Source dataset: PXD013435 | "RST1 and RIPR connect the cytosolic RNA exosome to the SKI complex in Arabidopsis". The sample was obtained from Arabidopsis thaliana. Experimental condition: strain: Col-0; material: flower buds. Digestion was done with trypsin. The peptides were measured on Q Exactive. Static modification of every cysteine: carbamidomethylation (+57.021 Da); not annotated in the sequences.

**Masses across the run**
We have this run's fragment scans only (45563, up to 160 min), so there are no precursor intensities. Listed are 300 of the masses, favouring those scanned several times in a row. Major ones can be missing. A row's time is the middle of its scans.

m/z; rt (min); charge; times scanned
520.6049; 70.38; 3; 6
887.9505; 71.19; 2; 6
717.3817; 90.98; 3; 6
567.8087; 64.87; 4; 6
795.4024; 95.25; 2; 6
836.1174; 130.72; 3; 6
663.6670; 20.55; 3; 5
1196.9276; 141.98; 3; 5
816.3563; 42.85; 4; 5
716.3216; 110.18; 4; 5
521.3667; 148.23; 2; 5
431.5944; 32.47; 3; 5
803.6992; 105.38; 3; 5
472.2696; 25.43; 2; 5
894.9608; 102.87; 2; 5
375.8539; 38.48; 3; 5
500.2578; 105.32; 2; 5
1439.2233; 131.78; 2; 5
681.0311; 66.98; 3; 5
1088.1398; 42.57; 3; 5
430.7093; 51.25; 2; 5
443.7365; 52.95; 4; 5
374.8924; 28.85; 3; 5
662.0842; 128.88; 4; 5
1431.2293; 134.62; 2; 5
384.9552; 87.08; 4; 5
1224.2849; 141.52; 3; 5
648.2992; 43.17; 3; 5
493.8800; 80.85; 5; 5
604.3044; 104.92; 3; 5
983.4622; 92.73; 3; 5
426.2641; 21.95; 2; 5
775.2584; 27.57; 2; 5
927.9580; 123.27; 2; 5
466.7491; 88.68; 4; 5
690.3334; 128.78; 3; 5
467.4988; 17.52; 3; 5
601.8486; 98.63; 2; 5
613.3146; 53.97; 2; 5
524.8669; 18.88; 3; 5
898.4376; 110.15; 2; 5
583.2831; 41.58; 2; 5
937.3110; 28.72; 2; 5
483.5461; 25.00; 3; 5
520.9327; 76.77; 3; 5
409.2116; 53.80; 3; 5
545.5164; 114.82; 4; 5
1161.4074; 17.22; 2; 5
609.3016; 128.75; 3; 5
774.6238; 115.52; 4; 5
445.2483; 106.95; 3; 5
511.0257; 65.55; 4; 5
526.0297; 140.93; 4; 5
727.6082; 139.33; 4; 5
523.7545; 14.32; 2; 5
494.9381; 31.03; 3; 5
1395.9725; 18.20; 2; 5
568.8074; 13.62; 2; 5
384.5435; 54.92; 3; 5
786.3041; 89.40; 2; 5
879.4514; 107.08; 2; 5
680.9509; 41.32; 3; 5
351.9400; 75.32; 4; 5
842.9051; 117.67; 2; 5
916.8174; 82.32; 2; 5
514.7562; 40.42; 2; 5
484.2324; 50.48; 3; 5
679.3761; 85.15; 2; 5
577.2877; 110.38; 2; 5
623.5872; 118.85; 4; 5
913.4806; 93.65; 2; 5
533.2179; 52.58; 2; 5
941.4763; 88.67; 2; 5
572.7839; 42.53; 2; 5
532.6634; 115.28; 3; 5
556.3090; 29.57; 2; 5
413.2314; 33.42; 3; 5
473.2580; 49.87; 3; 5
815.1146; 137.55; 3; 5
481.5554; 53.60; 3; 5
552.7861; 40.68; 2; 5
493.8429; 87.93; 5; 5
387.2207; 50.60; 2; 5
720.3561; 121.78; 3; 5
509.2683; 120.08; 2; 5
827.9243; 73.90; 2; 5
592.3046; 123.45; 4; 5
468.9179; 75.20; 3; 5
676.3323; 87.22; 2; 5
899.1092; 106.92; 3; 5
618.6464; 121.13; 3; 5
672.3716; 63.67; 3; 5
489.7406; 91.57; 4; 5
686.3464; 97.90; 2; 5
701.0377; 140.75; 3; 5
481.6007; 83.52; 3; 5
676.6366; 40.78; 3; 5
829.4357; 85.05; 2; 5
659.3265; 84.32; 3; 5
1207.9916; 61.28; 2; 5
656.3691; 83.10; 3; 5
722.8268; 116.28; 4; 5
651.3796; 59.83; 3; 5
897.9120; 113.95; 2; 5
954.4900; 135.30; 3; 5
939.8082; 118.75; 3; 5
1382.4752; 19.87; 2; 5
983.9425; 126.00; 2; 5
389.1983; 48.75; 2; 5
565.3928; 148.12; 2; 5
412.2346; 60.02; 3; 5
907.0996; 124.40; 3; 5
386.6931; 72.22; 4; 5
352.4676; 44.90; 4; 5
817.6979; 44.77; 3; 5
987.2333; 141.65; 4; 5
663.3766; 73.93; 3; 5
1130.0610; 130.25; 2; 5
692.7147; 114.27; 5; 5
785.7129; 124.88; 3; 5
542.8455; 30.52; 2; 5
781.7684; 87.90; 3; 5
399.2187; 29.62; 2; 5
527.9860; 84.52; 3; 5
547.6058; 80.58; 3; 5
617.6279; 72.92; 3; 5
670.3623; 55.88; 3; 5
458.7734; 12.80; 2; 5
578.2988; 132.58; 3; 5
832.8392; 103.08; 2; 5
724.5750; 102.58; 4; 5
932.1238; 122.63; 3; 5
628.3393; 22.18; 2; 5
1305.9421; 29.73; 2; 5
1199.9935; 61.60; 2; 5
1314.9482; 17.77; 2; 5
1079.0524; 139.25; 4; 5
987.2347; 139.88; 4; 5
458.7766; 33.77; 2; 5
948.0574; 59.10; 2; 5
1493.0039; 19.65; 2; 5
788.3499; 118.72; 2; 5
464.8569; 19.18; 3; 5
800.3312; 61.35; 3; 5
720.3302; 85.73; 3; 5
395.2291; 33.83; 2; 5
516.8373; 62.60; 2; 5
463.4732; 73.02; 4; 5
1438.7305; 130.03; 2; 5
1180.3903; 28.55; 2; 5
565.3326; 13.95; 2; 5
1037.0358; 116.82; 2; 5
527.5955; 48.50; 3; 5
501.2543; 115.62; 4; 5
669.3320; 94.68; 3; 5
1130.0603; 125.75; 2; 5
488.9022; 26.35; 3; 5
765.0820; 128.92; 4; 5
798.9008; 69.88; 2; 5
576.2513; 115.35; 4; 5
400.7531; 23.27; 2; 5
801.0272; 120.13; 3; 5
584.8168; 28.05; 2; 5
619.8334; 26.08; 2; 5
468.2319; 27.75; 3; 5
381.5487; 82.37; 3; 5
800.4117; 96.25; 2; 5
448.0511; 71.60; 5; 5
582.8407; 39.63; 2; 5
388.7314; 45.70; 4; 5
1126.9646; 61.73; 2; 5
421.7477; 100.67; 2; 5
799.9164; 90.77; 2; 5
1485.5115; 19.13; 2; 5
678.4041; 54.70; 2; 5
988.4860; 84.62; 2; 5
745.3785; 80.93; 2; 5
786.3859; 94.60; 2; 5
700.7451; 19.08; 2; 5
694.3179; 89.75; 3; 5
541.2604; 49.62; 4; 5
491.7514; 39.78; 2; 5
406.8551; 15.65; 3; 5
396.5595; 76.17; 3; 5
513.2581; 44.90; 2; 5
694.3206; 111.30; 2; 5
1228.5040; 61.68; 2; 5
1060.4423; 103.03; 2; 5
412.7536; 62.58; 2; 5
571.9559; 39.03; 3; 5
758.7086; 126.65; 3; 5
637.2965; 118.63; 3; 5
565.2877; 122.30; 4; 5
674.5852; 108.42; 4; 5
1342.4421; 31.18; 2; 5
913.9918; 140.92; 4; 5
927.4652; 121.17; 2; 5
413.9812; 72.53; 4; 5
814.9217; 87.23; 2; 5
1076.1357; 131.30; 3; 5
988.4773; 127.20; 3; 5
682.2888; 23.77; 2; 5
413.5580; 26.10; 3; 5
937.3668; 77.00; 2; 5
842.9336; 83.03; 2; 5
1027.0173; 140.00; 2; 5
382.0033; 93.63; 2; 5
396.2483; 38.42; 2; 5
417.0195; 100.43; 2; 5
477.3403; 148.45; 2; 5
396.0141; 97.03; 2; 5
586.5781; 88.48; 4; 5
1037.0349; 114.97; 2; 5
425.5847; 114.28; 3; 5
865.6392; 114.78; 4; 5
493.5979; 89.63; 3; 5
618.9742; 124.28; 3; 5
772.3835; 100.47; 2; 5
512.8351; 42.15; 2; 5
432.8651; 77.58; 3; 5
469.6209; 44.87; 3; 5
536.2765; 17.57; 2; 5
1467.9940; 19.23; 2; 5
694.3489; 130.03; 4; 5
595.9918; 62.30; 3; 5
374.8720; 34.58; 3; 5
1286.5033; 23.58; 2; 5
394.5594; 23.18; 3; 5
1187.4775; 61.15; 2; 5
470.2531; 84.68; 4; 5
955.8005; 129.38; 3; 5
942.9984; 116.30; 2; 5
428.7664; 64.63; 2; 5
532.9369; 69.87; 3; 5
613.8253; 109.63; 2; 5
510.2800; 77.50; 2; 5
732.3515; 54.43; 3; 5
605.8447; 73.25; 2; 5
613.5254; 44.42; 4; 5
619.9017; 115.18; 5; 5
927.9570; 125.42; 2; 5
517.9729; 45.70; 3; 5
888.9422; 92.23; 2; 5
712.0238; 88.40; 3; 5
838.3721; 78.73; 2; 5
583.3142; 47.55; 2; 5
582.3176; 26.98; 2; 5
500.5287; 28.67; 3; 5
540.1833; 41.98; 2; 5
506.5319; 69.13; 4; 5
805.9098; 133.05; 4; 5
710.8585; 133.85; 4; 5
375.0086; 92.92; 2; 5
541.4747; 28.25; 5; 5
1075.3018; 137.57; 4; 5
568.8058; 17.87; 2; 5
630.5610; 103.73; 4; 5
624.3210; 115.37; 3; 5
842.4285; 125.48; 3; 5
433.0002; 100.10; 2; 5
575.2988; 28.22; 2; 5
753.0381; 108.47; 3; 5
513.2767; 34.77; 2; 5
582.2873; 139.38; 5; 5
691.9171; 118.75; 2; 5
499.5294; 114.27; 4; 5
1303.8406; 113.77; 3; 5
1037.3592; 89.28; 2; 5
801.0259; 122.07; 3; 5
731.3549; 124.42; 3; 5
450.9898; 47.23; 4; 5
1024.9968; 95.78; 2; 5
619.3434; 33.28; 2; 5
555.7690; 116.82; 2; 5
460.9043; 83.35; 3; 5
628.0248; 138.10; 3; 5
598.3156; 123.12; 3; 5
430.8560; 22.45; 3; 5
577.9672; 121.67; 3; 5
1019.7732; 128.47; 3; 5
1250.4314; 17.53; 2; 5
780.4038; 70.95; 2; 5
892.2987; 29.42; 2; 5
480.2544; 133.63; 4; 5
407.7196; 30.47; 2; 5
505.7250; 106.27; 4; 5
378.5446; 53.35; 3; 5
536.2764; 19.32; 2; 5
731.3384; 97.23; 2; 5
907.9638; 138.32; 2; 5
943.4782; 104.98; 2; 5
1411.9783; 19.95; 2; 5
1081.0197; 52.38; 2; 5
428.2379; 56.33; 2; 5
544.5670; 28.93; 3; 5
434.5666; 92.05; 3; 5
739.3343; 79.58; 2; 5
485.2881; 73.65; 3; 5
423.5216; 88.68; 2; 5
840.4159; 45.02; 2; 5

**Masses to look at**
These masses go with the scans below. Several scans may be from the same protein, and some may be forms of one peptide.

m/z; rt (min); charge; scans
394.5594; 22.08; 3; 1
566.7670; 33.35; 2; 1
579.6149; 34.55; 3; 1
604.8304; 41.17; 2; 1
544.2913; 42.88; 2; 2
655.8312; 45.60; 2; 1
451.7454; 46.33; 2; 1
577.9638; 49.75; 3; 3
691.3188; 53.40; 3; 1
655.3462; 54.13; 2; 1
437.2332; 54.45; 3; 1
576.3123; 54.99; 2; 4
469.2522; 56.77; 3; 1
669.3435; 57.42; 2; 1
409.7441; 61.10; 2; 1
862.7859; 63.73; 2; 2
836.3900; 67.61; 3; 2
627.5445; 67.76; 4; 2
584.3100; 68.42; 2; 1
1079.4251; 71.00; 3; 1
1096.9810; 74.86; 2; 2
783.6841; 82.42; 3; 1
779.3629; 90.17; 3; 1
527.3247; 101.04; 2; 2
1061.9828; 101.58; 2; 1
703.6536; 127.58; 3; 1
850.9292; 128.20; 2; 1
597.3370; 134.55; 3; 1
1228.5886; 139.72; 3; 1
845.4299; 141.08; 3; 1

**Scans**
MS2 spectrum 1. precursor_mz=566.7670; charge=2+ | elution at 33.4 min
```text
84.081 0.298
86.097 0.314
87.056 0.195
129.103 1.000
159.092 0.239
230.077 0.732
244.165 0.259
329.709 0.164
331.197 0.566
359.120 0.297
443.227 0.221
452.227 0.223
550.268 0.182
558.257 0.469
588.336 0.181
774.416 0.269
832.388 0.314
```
Peaks accounted for: 129.103 y1-H2O | 230.077 b2 | 331.197 y3 | 558.257 parent-NH3 2+ | 84.081 Imm-K-NH3 | 359.120 b3 | 774.416 y6 | 244.165 y2 | 159.092 Imm-W | 443.227 y7-H2O 2+ | 87.056 a1 | 588.336 y5
Leading candidate: NDEWEKSPK 0.99

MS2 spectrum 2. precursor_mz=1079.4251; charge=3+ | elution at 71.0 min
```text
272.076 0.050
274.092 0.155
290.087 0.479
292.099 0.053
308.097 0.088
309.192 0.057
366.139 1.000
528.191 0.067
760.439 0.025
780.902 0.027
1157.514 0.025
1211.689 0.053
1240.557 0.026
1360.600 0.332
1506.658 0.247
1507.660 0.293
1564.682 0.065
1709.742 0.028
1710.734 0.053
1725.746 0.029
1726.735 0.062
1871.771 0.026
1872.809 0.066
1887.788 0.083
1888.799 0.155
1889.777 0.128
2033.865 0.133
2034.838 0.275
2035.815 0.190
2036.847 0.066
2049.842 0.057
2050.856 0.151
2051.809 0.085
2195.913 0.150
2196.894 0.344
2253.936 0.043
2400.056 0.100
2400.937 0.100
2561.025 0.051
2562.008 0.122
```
Peaks accounted for: none made
Leading candidate: no confident match

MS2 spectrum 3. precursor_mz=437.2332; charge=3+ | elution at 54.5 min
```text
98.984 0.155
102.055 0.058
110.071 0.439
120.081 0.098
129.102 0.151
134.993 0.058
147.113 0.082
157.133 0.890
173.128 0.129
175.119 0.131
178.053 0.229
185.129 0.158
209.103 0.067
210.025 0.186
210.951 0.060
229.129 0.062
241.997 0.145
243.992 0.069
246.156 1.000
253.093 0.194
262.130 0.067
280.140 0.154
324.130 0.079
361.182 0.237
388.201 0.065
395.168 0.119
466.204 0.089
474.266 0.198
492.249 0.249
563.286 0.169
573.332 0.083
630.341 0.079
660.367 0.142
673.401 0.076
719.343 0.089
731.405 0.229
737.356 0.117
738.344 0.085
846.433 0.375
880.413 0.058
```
Peaks accounted for: 246.156 y2 | 157.133 a2 | 110.071 Imm-H | 846.433 y8 | 492.249 y9 2+ | 361.182 y3 | 731.405 y7 | 474.266 y4 | 253.093 int(HD) | 563.286 y11 2+ | 185.129 b2 | 280.140 int(AAH) | 660.367 y6 | 175.119 y1 | 395.168 int(AAHD) | 737.356 b8 | 719.343 b8-H2O | 573.332 y5 | 324.130 int(AHD) | 209.103 int(AH) | 229.129 y2-NH3
Leading candidate: AIAAHDASVIDAR 0.99

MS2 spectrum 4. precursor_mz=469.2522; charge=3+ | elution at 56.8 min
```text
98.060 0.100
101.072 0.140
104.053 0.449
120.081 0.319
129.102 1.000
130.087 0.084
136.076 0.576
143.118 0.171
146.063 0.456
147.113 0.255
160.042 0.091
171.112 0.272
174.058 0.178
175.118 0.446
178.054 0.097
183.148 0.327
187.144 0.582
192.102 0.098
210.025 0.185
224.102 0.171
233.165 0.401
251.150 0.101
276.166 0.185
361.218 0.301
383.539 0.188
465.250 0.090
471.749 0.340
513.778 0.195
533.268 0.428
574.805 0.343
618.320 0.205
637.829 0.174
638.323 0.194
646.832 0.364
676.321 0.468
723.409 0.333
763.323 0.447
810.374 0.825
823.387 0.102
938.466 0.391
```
Peaks accounted for: 810.374 y7 | 136.076 Imm-Y | 175.118 y1 | 533.268 y4 | 938.466 y8 | 646.832 y12 2+ | 574.805 y10 2+ | 171.112 b2 | 618.320 y11 2+ | 638.323 y12-NH3 2+ | 383.539 y10 3+ | 276.166 y2 | 637.829 y12-H2O 2+ | 143.118 a2 | 101.072 Imm-Q
Leading candidate: IGSPIKGYGQETR 0.99

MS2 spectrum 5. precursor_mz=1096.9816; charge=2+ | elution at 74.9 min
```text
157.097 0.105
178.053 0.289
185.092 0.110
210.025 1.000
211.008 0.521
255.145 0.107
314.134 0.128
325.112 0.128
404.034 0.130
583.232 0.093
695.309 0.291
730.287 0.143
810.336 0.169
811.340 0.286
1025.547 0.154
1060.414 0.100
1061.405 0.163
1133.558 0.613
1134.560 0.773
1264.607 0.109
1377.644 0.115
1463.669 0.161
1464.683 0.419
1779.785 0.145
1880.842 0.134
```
Peaks accounted for: 1134.560 y10 13C | 1133.558 y10 | 695.309 y6 | 810.336 y7 | 1463.669 y13 | 730.287 b7 | 314.134 b3 | 185.092 b2 | 255.145 y2 | 157.097 a2 | 1060.414 b10 | 583.232 b6-H2O
Leading candidate: SPETGEESNEPLIDSSHEHV 0.90

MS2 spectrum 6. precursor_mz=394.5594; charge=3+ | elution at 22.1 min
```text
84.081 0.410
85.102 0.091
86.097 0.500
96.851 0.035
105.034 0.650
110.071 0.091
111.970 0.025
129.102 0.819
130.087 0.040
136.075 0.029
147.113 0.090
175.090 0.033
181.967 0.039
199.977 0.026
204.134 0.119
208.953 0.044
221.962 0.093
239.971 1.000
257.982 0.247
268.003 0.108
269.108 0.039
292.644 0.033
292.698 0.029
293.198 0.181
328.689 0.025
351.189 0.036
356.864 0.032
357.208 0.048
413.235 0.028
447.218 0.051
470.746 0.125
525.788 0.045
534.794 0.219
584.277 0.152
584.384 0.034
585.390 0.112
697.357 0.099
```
Peaks accounted for: 129.102 y1-H2O | 86.097 Imm-L/I | 84.081 Imm-K-NH3 | 534.794 y10 2+ | 584.277 y6 | 470.746 y9 2+ | 204.134 y2 | 697.357 y7 | 110.071 Imm-H | 147.113 y1 | 447.218 y5 | 357.208 b3 | 525.788 y10-H2O 2+ | 130.087 y1-NH3 | 292.644 y6 2+ | 356.864 y10 3+ | 413.235 y8 2+
Leading candidate: IKDKIHGGEGK 0.99

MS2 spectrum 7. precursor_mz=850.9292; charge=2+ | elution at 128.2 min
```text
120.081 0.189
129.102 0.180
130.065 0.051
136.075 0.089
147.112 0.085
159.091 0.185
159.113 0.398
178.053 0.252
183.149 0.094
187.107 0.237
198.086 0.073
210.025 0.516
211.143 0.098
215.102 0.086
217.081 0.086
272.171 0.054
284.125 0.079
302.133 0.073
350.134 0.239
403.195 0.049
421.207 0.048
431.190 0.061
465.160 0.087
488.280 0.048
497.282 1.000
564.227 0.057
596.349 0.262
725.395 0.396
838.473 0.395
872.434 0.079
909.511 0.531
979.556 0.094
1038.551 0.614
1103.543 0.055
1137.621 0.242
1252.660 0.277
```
Peaks accounted for: 497.282 y5 | 1038.551 y10 | 909.511 y9 | 725.395 y7 | 838.473 y8 | 596.349 y6 | 1137.621 y11 | 350.134 int(DSF) | 187.107 a2 | 120.081 Imm-F | 465.160 int(DSFD) | 215.102 b2 | 284.125 b3-H2O | 302.133 b3 | 431.190 b4-H2O | 564.227 b5 | 272.171 y2
Leading candidate: VDSFDVEALEVPGAPR 0.99

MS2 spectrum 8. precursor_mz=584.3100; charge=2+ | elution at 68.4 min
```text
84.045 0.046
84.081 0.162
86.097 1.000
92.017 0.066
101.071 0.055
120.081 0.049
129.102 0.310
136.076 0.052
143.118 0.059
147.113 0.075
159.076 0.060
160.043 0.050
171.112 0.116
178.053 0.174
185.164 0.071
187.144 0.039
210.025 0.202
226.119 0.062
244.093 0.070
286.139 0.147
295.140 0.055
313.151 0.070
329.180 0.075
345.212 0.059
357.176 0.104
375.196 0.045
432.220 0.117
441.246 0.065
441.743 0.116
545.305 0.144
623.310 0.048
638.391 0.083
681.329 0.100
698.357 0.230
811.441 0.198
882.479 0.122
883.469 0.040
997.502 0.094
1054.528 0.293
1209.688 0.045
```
Peaks accounted for: 86.097 Imm-L/I | 129.102 y1-H2O | 1054.528 y11 | 698.357 y7 | 811.441 y8 | 84.081 Imm-K-NH3 | 286.139 b3 | 545.305 y6 | 882.479 y9 | 432.220 y5 | 171.112 b2 | 441.743 y9 2+ | 357.176 b4 | 681.329 y7-NH3 | 997.502 y10 | 329.180 a4 | 147.113 y1 | 244.093 int(GDA) | 143.118 a2 | 623.310 b6 | 375.196 y4
Leading candidate: IGDALH(+15.99)IGGGNK 0.90

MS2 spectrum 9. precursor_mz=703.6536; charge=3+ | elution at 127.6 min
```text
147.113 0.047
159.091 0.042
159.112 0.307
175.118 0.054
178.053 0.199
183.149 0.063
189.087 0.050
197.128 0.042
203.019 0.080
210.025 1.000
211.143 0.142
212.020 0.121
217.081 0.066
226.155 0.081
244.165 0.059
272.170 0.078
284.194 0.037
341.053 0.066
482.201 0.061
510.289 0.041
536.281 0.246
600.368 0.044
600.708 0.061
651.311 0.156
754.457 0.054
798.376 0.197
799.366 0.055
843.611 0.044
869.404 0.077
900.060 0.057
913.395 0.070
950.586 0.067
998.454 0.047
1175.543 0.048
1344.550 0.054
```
Peaks accounted for: 536.281 y4 | 798.376 y6 | 651.311 y5 | 272.170 y2 | 869.404 y7 | 913.395 y15 2+ | 175.118 y1 | 1344.550 y10 | 998.454 y8 | 159.091 Imm-W | 284.194 b3
Leading candidate: GLIGATHDWCEAFDTYPR 0.99

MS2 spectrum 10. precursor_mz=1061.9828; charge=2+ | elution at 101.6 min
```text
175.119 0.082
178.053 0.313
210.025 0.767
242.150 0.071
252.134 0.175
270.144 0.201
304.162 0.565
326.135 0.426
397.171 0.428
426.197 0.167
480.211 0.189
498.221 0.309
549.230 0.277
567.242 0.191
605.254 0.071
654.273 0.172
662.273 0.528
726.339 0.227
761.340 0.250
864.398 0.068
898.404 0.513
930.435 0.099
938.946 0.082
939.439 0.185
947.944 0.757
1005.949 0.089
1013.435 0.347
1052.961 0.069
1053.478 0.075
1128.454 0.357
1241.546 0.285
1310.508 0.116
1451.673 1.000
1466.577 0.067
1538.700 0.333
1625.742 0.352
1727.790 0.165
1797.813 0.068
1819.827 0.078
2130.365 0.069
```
Peaks accounted for: 1451.673 y13 | 947.944 y18 2+ | 304.162 y2 | 662.273 y6 | 898.404 y8 | 397.171 b4 | 326.135 b3 | 1128.454 y10 | 1625.742 y15 | 1013.435 y9 | 1538.700 y14 | 498.221 b5 | 1241.546 y11 | 761.340 y7 | 726.339 y13 2+ | 270.144 int(PAT) | 567.242 b6-H2O | 480.211 b5-H2O | 939.439 y18-NH3 2+ | 252.134 int(PAT-H2O) | 654.273 b7-H2O | 938.946 y18-H2O 2+ | 175.119 y1 | 1819.827 b18 | 1053.478 parent-NH3 2+ | 605.254 y5 | 1052.961 parent-H2O 2+ | 1797.813 y17 | 864.398 b9-H2O
Leading candidate: (+42.01)-ADPATSSPLLDDHVGGEDER 0.99

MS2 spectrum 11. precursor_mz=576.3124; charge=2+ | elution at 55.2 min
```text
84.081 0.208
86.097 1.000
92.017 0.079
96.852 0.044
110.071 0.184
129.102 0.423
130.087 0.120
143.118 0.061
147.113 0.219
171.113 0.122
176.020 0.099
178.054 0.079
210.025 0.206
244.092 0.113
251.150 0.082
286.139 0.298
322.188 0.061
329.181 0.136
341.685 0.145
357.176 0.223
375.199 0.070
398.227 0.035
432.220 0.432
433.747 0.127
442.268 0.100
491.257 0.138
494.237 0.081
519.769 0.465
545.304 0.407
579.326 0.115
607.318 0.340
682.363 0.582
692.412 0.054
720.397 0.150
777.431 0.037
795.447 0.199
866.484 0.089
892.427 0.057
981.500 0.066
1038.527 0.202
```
Relative to scan 8, the neutral mass is about 16.00 Da lighter. Recurring here: that scan's b2, b3, b4, y1, y4, y5 and y6. Moved by the same mass, divided by the ion's charge: scan 8's b6 to 607.318, y7 to 682.363, y8 to 795.447, y9 to 866.484, y9 2+ to 433.747.
Peaks accounted for: 86.097 Imm-L/I | 682.363 y7 | 519.769 y11 2+ | 432.220 y5 | 129.102 y1-H2O | 545.304 y6 | 607.318 b6 | 286.139 b3 | 357.176 b4 | 147.113 y1 | 84.081 Imm-K-NH3 | 1038.527 y11 | 795.447 y8 | 110.071 Imm-H | 720.397 b7 | 341.685 y7 2+ | 491.257 y10 2+ | 329.181 a4 | 433.747 y9 2+ | 171.113 b2 | 130.087 y1-NH3 | 579.326 a6 | 244.092 int(GDA) | 866.484 y9 | 251.150 int(LH) | 375.199 y4 | 322.188 int(ALH) | 143.118 a2 | 692.412 a7 | 777.431 b8 | 398.227 y8 2+
Leading candidate: IGDALHIGGGNK 0.99

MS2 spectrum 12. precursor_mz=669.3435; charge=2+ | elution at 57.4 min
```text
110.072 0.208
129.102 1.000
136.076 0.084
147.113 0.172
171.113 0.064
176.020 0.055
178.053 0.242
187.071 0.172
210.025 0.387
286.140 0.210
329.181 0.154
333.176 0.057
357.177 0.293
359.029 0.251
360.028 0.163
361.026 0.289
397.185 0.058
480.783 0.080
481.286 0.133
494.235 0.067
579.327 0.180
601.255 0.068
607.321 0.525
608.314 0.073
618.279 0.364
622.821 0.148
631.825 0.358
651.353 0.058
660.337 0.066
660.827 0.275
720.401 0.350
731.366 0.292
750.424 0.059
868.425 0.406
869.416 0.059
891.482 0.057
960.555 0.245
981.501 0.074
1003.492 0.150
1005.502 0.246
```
Compared with scan 11, this peptide measures about 186.06 Da heavier. Recurring here: scan 11's b2, b3, b4, b6 and b7. Shifted by that mass: scan 11's y1 to 333.176 (y3 here), y5 to 618.279 (y7 here), y6 to 731.366 (y8 here), y7 to 868.425 (y9 here), y8 to 981.501 (y10 here).
Peaks accounted for: 607.321 b6 | 868.425 y9 | 618.279 y7 | 631.825 b13 2+ | 720.401 b7 | 357.177 b4 | 731.366 y8 | 660.827 parent-NH3 2+ | 1005.502 b11 | 286.140 b3 | 110.072 Imm-H | 579.327 a6 | 187.071 y2-H2O | 329.181 a4 | 622.821 b13-H2O 2+ | 981.501 y10 | 601.255 y7-NH3 | 660.337 parent-H2O 2+ | 171.113 b2 | 891.482 b10 | 333.176 y3
Leading candidate: IGDALHIGGGNKEG 0.99

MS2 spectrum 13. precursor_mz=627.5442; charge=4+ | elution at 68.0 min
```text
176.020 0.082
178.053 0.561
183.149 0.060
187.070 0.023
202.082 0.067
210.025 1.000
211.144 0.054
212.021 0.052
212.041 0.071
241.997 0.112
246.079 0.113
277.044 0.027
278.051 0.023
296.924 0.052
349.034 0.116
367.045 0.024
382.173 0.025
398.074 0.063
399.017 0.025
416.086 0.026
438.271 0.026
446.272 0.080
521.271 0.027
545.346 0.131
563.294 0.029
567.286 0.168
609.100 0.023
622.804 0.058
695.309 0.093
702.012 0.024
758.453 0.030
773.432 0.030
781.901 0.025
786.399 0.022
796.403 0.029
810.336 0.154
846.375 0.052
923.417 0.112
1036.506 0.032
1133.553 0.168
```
Against scan 5, the neutral mass is about 314.20 Da heavier. Recurring here: scan 5's y6, y7 and y10.
Peaks accounted for: 1133.553 y10 | 567.286 y10 2+ | 810.336 y7 | 923.417 y8 | 695.309 y6 | 622.804 y11-H2O 2+ | 1036.506 y9 | 786.399 b8
Leading candidate: VSKSPETGEESNEPLIDSSHEHV 0.90

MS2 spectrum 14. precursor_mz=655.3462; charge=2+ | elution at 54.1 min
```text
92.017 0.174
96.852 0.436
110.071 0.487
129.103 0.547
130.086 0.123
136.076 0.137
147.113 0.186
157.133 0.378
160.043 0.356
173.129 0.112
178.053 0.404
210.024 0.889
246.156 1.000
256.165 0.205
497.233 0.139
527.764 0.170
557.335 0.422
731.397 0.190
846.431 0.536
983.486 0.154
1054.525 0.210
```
Same neutral mass as scan 3, at another charge and at about the same time. Shared peaks include scan 3's y2, y7 and y8.
Peaks accounted for: 246.156 y2 | 846.431 y8 | 110.071 Imm-H | 157.133 a2 | 1054.525 y10 | 256.165 b3 | 731.397 y7 | 527.764 y10 2+ | 983.486 y9
Leading candidate: AIAAHDASVIDAR 0.90

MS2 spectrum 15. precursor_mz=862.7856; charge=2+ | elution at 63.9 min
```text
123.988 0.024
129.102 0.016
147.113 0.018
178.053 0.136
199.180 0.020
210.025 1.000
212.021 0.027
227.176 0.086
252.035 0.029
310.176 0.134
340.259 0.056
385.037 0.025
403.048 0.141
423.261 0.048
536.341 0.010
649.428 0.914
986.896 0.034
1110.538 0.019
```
Peaks accounted for: none made
Leading candidate: not identified

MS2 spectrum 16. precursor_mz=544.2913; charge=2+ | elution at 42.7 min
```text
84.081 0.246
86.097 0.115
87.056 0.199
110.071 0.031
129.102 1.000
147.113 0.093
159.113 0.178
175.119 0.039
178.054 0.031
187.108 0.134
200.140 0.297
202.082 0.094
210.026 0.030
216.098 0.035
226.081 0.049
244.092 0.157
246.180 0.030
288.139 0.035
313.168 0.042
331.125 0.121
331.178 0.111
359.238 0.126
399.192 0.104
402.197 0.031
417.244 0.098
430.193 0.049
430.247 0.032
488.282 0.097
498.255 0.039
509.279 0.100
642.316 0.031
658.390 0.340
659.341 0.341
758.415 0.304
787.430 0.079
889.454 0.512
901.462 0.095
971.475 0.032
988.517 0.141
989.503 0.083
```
Peaks accounted for: 129.102 y1-H2O | 658.390 y7 | 84.081 Imm-K-NH3 | 87.056 Imm-N | 159.113 a2 | 988.517 y10 | 187.108 b2 | 331.125 int(SNE) | 86.097 Imm-L/I | 417.244 y4 | 488.282 y5 | 901.462 y9 | 147.113 y1 | 787.430 y8 | 430.193 b4 | 971.475 y10-NH3 | 402.197 a4 | 246.180 y2
Leading candidate: VSNELGAGNVK 0.99
Apparently also in the isolation window: AKMVNADLAR/2 at m/z 544.80, with 175.119 y1 | 200.140 b2 | 331.178 b3 | 359.238 y3 | 430.247 b4 | 758.415 y7 | 889.454 y8

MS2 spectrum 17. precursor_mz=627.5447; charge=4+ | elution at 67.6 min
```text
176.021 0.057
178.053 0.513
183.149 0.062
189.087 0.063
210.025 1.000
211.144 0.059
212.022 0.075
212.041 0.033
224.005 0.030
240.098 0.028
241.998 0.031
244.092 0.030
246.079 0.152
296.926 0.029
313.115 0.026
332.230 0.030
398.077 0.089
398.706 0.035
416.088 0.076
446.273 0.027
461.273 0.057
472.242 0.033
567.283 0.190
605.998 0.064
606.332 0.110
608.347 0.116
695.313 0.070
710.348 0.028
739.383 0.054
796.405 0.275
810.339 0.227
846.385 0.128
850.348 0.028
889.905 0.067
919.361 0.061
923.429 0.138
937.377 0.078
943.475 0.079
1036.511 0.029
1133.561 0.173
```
Same precursor as scan 13 and at about the same time. Shared peaks include that scan's y6, y7, y8, y9, y10 and y10 2+.
Peaks accounted for: 810.339 y7 | 567.283 y10 2+ | 1133.561 y10 | 923.429 y8 | 695.313 y6 | 889.905 y16 2+ | 1036.511 y9
Leading candidate: VSKSPETGEESNEPLIDSSHEHV 0.90
Apparently also in the isolation window: TSSSKDDESFGMFEGKK/3 at m/z 627.28, with 189.087 b2 | 332.230 y3 | 461.273 y4 | 608.347 y5 | 739.383 y6 | 796.405 y7 | 850.348 b8 | 937.377 b9 | 943.475 y8

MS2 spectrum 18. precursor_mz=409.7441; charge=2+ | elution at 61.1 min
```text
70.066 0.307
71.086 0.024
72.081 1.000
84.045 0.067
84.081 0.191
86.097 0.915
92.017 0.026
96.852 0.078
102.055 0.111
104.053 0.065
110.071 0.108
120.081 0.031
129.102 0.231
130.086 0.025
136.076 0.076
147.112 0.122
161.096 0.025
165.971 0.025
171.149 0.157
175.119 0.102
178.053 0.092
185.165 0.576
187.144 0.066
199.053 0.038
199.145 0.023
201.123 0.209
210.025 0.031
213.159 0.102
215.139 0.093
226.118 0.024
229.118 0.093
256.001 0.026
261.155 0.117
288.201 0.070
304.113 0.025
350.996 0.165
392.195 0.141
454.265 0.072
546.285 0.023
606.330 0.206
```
Peaks accounted for: 72.081 Imm-V | 86.097 Imm-L/I | 185.165 a2 | 129.102 y1-H2O | 606.330 y5 | 84.081 Imm-K-NH3 | 392.195 y3 | 147.112 y1 | 261.155 y2 | 213.159 b2 | 215.139 int(IT) | 187.144 int(IT-CO) | 104.053 Imm-M | 130.086 y1-NH3
Leading candidate: VITLMNK 0.80

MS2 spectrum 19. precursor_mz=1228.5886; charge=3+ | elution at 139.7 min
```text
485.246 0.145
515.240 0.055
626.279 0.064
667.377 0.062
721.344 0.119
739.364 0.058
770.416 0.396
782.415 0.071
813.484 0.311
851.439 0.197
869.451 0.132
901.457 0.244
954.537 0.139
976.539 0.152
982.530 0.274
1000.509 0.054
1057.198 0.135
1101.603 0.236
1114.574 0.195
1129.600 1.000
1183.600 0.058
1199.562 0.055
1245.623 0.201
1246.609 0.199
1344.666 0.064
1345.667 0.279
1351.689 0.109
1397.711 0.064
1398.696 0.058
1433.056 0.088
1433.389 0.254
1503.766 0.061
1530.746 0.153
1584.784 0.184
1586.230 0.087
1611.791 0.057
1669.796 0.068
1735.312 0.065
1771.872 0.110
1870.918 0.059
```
Peaks accounted for: 770.416 y7 | 1345.667 y25 2+ | 982.530 y9-H2O | 901.457 y8 | 1245.623 y11 | 1114.574 y10 | 1530.746 y13 | 1344.666 y12 | 1611.791 y30 2+ | 1000.509 y9
Leading candidate: NVMDMSSNLGGFAAALN(+0.98)DKDVWVMNVMPVQSSPR isolated at M+2 0.45; alternatively NVMDMSSNLGGFAAALNDKDVWVMNVMPVQSSPR isolated at M+3 0.40
Deamidation and a 13C precursor both add about 1 Da.

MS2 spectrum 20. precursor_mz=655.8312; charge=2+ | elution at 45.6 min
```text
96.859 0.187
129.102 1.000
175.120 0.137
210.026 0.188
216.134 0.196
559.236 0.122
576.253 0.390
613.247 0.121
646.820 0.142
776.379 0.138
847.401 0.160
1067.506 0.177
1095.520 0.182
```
Peaks accounted for: 576.253 y5 | 216.134 b2 | 1095.520 y10 | 847.401 y8 | 646.820 parent-H2O 2+ | 776.379 y7 | 175.120 y1 | 559.236 y5-NH3
Leading candidate: SKTFATVPCGSR 0.90

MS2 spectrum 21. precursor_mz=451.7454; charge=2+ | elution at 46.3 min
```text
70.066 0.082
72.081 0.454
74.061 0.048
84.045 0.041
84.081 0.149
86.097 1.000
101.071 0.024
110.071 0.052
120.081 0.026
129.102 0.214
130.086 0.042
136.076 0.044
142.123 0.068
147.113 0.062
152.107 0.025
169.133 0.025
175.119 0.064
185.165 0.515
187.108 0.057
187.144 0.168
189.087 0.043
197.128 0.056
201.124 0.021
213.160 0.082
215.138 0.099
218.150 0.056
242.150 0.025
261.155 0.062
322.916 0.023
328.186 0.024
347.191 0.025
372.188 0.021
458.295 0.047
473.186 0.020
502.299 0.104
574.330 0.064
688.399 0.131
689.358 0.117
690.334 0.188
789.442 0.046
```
Peaks accounted for: 86.097 Imm-L/I | 185.165 a2 | 72.081 Imm-V | 129.102 y1-H2O | 690.334 y6 | 84.081 Imm-K-NH3 | 213.160 b2 | 147.113 y1 | 218.150 y2 | 130.086 y1-NH3 | 84.045 Imm-E-H2O | 347.191 y3 | 328.186 b3 | 201.124 y2-NH3 | 473.186 int(DVEE)
Leading candidate: LVDVEEAK 0.60

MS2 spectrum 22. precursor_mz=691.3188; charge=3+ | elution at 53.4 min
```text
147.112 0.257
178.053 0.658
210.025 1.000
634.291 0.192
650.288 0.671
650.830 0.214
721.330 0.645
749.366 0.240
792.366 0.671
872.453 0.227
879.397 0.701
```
Peaks accounted for: 879.397 y8 | 650.288 y5 | 792.366 b8 | 721.330 b7 | 147.112 y1 | 634.291 b6
Leading candidate: DKTMSASAVGSSASAASQCQK 0.90

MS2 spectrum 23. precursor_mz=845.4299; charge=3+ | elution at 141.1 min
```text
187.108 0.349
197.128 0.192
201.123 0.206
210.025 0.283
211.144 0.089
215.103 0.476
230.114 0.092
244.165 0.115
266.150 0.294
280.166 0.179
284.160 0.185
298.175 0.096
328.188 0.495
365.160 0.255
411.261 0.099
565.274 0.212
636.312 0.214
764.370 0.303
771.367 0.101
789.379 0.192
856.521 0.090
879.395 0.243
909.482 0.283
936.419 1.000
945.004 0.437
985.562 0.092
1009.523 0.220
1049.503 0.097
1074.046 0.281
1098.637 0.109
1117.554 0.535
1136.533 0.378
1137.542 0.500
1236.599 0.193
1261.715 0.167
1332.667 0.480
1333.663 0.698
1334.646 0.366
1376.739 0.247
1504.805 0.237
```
Peaks accounted for: 1117.554 y19 2+ | 945.004 y16 2+ | 1136.533 b20-H2O 2+ | 909.482 y15 2+ | 1074.046 y18 2+ | 1376.739 y11 | 1504.805 y12 | 1009.523 y17 2+ | 1261.715 y10 | 244.165 y2 | 1098.637 y9 | 985.562 y8 | 856.521 y7
Leading candidate: ADISEEAAEIQDYIETLERLPK isolated at M+1 0.99

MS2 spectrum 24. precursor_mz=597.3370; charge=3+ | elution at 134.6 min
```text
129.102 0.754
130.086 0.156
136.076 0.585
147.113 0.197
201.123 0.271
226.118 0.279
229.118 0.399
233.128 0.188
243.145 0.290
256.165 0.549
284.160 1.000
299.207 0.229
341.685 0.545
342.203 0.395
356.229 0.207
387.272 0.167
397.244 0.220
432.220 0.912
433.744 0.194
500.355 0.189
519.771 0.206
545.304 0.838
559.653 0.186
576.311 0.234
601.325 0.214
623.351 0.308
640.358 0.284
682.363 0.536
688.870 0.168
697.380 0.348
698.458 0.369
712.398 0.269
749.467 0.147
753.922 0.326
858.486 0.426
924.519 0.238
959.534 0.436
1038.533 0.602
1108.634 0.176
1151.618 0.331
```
Relative to scan 11, this peptide measures about 638.38 Da heavier. Shared peaks include scan 11's y1, y5, y6, y7, y7 2+, y9 2+, y11 and y11 2+. Moved by the same mass: scan 11's b3 to 924.519 (b9 here).
Peaks accounted for: 284.160 b3 | 432.220 y5 | 545.304 y6 | 129.102 y1-H2O | 1038.533 y11 | 256.165 a3 | 341.685 y7 2+ | 682.363 y7 | 697.380 y14 2+ | 1151.618 y12 | 753.922 y15 2+ | 623.351 b12 2+ | 243.145 y2-H2O | 640.358 y13 2+ | 924.519 b9 | 576.311 y12 2+ | 299.207 int(KIG) | 397.244 b4 | 356.229 int(INK) | 519.771 y11 2+ | 147.113 y1 | 433.744 y9 2+ | 559.653 y17 3+ | 1108.634 b11 | 688.870 y14-NH3 2+ | 130.086 y1-NH3
Leading candidate: (+42.01)-AGLINKIGDALHIGGGNK 0.99

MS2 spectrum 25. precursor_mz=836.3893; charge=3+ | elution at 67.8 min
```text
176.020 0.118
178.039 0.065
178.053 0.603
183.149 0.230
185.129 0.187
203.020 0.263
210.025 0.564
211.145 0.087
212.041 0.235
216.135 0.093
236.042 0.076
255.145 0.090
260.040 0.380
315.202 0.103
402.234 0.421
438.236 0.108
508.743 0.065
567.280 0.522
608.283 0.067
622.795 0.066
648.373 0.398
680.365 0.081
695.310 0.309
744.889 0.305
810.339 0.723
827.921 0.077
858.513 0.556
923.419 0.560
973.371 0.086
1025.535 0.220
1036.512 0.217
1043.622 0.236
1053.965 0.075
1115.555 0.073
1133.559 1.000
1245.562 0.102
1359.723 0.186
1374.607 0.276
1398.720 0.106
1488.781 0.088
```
Same neutral mass as scan 13, in a different charge state and at about the same time. Shared peaks include scan 13's y6, y7, y8, y9, y10 and y10 2+.
Peaks accounted for: 1133.559 y10 | 810.339 y7 | 923.419 y8 | 567.280 y10 2+ | 402.234 b4 | 695.310 y6 | 1374.607 b13 | 183.149 int(PL-CO) | 1036.512 y9 | 315.202 b3 | 1245.562 b12 | 216.135 int(SK) | 255.145 y2 | 211.145 int(PL) | 1053.965 b20-NH3 2+ | 1115.555 y10-H2O | 608.283 y5 | 622.795 y11-H2O 2+
Leading candidate: VSKSPETGEESNEPLIDSSHEHV 0.90
Apparently also in the isolation window: AIESNDGKPLPLYQK/2 at m/z 836.95, with 185.129 b2 | 438.236 y3 | 648.373 y5 | 858.513 y7 | 1043.622 y9 | 1359.723 y12 | 1398.720 b13

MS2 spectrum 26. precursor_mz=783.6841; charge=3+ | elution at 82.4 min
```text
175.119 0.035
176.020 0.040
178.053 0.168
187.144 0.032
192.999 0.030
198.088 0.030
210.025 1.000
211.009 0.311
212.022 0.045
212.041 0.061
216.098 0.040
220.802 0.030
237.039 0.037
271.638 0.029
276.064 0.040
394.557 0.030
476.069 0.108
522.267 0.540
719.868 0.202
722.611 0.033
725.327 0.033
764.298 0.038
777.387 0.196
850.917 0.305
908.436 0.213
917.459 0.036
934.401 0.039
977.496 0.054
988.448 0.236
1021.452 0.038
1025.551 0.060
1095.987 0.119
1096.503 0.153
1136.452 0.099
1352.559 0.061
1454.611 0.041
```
Peaks accounted for: 522.267 y4 | 850.917 y15 2+ | 988.448 y17 2+ | 908.436 y16 2+ | 719.868 y13 2+ | 777.387 y14 2+ | 1095.987 y20 2+ | 276.064 int(CD) | 216.098 b3 | 175.119 y1 | 198.088 b3-H2O
Leading candidate: SAGGTCDFDGTAITTTRDPSYR 0.90

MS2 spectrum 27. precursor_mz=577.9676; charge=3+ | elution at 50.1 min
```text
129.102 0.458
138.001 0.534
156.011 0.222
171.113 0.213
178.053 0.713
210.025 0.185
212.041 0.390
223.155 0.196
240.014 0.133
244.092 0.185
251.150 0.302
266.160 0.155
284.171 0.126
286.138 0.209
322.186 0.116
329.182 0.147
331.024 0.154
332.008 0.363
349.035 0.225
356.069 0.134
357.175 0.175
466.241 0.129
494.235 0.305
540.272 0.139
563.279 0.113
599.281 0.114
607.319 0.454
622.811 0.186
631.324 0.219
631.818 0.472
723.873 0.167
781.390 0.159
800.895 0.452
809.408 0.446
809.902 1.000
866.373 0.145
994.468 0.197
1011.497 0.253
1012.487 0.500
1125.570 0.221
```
Relative to scan 12, this peptide measures about 394.21 Da heavier. Recurring here: that scan's b2, b3, b4, b6 and b13 2+. Moved by the same mass: that scan's y7 to 1012.487 (y10 here), y8 to 1125.570 (y11 here).
Peaks accounted for: 809.902 y16 2+ | 1012.487 y10 | 631.818 b13 2+ | 129.102 y1-H2O | 607.319 b6 | 800.895 y16-H2O 2+ | 251.150 int(LH) | 1125.570 y11 | 171.113 b2 | 286.138 b3 | 994.468 y10-H2O | 223.155 int(LH-CO) | 622.811 b13-H2O 2+ | 244.092 int(GDA) | 357.175 b4 | 723.873 y14 2+ | 781.390 y15 2+ | 266.160 y2-H2O | 329.182 a4 | 540.272 y16 3+ | 284.171 y2 | 322.186 int(ALH) | 599.281 y5 | 563.279 y11 2+
Leading candidate: IGDALHIGGGNKEGEHK 0.90

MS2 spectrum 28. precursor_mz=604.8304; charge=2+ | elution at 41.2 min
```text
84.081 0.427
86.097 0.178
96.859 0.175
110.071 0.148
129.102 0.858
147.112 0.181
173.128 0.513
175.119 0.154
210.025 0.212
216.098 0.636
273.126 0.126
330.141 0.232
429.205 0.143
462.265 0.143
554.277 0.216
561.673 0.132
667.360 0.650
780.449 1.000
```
Peaks accounted for: 780.449 y6 | 667.360 y5 | 216.098 b2 | 330.141 b3 | 554.277 y4 | 86.097 Imm-L/I | 175.119 y1 | 110.071 Imm-H
Leading candidate: TNNVLLNQHR 0.99

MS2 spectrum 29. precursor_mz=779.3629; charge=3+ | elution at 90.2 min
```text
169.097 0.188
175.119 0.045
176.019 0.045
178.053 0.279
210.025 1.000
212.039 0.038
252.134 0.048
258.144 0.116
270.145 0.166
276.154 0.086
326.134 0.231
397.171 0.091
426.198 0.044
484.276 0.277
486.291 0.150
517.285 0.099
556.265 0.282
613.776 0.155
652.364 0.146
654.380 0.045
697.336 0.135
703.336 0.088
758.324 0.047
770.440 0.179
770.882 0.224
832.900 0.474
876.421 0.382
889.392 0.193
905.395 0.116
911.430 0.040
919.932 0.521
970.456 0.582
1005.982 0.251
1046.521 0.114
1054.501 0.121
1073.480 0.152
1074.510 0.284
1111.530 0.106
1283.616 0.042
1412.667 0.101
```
Against scan 10, the neutral mass is about 213.12 Da heavier. Recurring here: scan 10's b3, b4 and y1. Moved by the same mass, divided by the ion's charge: scan 10's y2 to 517.285 (y4 here), y8 to 1111.530 (y10 here), y13 2+ to 832.900 (y15 2+ here), y18 2+ to 1054.501 (y20 2+ here).
Peaks accounted for: 970.456 y18 2+ | 919.932 y17 2+ | 832.900 y15 2+ | 876.421 y16 2+ | 556.265 y10 2+ | 1005.982 y19 2+ | 326.134 b3 | 169.097 int(PA) | 270.145 int(PAT) | 613.776 y11 2+ | 1054.501 y20 2+ | 1111.530 y10 | 517.285 y4 | 397.171 b4 | 703.336 y20 3+ | 252.134 int(PAT-H2O) | 175.119 y1 | 911.430 y17-NH3 2+
Leading candidate: (+42.01)-ADPATSSPLLDDHVGGEDERGR 0.90

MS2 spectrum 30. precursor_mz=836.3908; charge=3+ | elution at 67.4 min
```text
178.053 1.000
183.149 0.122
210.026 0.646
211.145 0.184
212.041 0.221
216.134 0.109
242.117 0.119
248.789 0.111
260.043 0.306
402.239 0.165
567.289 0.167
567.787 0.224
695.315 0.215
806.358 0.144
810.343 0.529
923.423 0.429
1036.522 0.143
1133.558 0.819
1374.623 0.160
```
The same neutral mass as scan 17, in a different charge state and at about the same time. The peaks in common include that scan's y6, y7, y8, y9, y10 and y10 2+.
Peaks accounted for: 1133.558 y10 | 810.343 y7 | 923.423 y8 | 567.787 y10 2+ 13C | 695.315 y6 | 211.145 int(PL) | 567.289 y10 2+ | 402.239 b4 | 1374.623 b13 | 1036.522 y9 | 183.149 int(PL-CO) | 216.134 int(SK)
Leading candidate: VSKSPETGEESNEPLIDSSHEHV 0.90

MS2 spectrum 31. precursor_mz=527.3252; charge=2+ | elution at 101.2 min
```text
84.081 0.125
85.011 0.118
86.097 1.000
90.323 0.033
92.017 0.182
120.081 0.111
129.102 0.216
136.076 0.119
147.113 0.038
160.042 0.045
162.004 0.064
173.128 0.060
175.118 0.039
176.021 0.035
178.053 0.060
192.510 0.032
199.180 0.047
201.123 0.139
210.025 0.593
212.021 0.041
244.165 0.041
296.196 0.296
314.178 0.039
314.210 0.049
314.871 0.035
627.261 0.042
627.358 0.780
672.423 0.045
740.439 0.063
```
Peaks accounted for: 86.097 Imm-L/I | 627.358 y5 | 296.196 b3-H2O | 201.123 b2 | 740.439 y6 | 173.128 a2 | 314.210 b3 | 175.118 y1 | 314.178 y5 2+
Leading candidate: ISLIPNQLR 0.95

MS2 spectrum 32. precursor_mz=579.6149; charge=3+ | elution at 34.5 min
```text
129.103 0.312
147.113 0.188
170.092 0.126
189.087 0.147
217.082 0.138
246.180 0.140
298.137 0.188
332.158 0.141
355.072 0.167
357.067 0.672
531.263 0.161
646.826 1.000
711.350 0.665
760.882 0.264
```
Peaks accounted for: 646.826 y12 2+ | 711.350 y13 2+ | 129.103 y1-H2O | 760.882 y14 2+ | 147.113 y1 | 298.137 b3-H2O | 189.087 a2 | 246.180 y2 | 217.082 b2
Leading candidate: DTVEPDRTSSSTSQVK 0.90

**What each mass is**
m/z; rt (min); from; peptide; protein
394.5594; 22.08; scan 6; IKDKIHGGEGK; HIRD11
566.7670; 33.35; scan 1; NDEWEKSPK; DCR
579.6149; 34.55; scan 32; DTVEPDRTSSSTSQVK; DRP3A
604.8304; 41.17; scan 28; TNNVLLNQHR; ATP:AMP phosphotransferase (A0A7G2FIH1)
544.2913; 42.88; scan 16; VSNELGAGNVK; DTX19 (or a close relative)
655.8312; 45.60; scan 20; SKTFATVPCGSR; F15G16.210
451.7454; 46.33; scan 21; LVDVEEAK (uncertain); -
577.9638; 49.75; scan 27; IGDALHIGGGNKEGEHK; HIRD11
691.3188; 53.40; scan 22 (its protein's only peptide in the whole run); DKTMSASAVGSSASAASQCQK; Similarity to unknown protein (Q9FGX7) (rests on one peptide)
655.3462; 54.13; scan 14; AIAAHDASVIDAR; DCR
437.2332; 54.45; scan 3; AIAAHDASVIDAR; DCR
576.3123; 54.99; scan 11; IGDALHIGGGNK; HIRD11
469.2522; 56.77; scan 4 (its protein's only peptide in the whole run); IGSPIKGYGQETR; TIM21 (rests on one peptide)
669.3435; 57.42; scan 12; IGDALHIGGGNKEG; HIRD11
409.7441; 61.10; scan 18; VITLMNK (uncertain); ATP:AMP phosphotransferase (A0A7G2FIH1), if the peptide is right
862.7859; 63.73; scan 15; not assigned; -
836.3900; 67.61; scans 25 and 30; VSKSPETGEESNEPLIDSSHEHV; At5g40670
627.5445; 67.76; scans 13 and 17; VSKSPETGEESNEPLIDSSHEHV; At5g40670
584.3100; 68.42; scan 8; IGDALH(+15.99)IGGGNK; HIRD11
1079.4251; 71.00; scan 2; not assigned; -
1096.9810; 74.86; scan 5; SPETGEESNEPLIDSSHEHV; At5g40670
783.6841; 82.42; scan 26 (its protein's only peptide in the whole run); SAGGTCDFDGTAITTTRDPSYR; At3g13560 (rests on one peptide)
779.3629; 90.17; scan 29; (+42.01)-ADPATSSPLLDDHVGGEDERGR; DTX19
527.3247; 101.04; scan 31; ISLIPNQLR; POT7
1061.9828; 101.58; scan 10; (+42.01)-ADPATSSPLLDDHVGGEDER; DTX19
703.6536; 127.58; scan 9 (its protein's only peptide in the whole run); GLIGATHDWCEAFDTYPR; At5g14430 (rests on one peptide)
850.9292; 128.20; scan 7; VDSFDVEALEVPGAPR; POT7
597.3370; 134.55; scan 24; (+42.01)-AGLINKIGDALHIGGGNK; HIRD11
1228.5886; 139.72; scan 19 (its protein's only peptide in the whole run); NVMDMSSNLGGFAAALN(+0.98)DKDVWVMNVMPVQSSPR isolated at M+2 (uncertain); At5g14430 (rests on one peptide)
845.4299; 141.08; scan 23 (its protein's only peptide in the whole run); ADISEEAAEIQDYIETLERLPK isolated at M+1; At2g48020 (rests on one peptide)

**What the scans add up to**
- Scans 1, 3 and 14: 2 peptides of BAHD acyltransferase DCR (DCR, Q9FF86). These scans cover residues 347-368 of its 484 residues.
- Scans 5, 13, 17, 25 and 30: 2 peptides of Cystinosin homolog (At5g40670, P57758). These scans cover residues 248-270 of its 270 residues.
- Scans 6, 8, 11, 12, 24 and 27: 5 peptides of Dehydrin HIRD11 (HIRD11, Q9SLJ2). These scans cover residues 2-24 and 49-59 of its 98 residues.
- Scans 7 and 31: 2 peptides of Potassium transporter 7 (POT7, Q9FY75). These scans cover residues 78-93 and 189-197 of its 858 residues.
- Scans 9 and 19: 2 peptides of Probable methyltransferase PMT9 (At5g14430, Q8VZV7). These scans cover residues 458-491 and 499-516 of its 612 residues.
- Scans 10, 16 and 29: 3 peptides of Protein DETOXIFICATION 19 (DTX19, Q9LUH2). These scans cover residues 2-23 and 327-337 of its 477 residues. 1 of the peptides could also come from a close relative.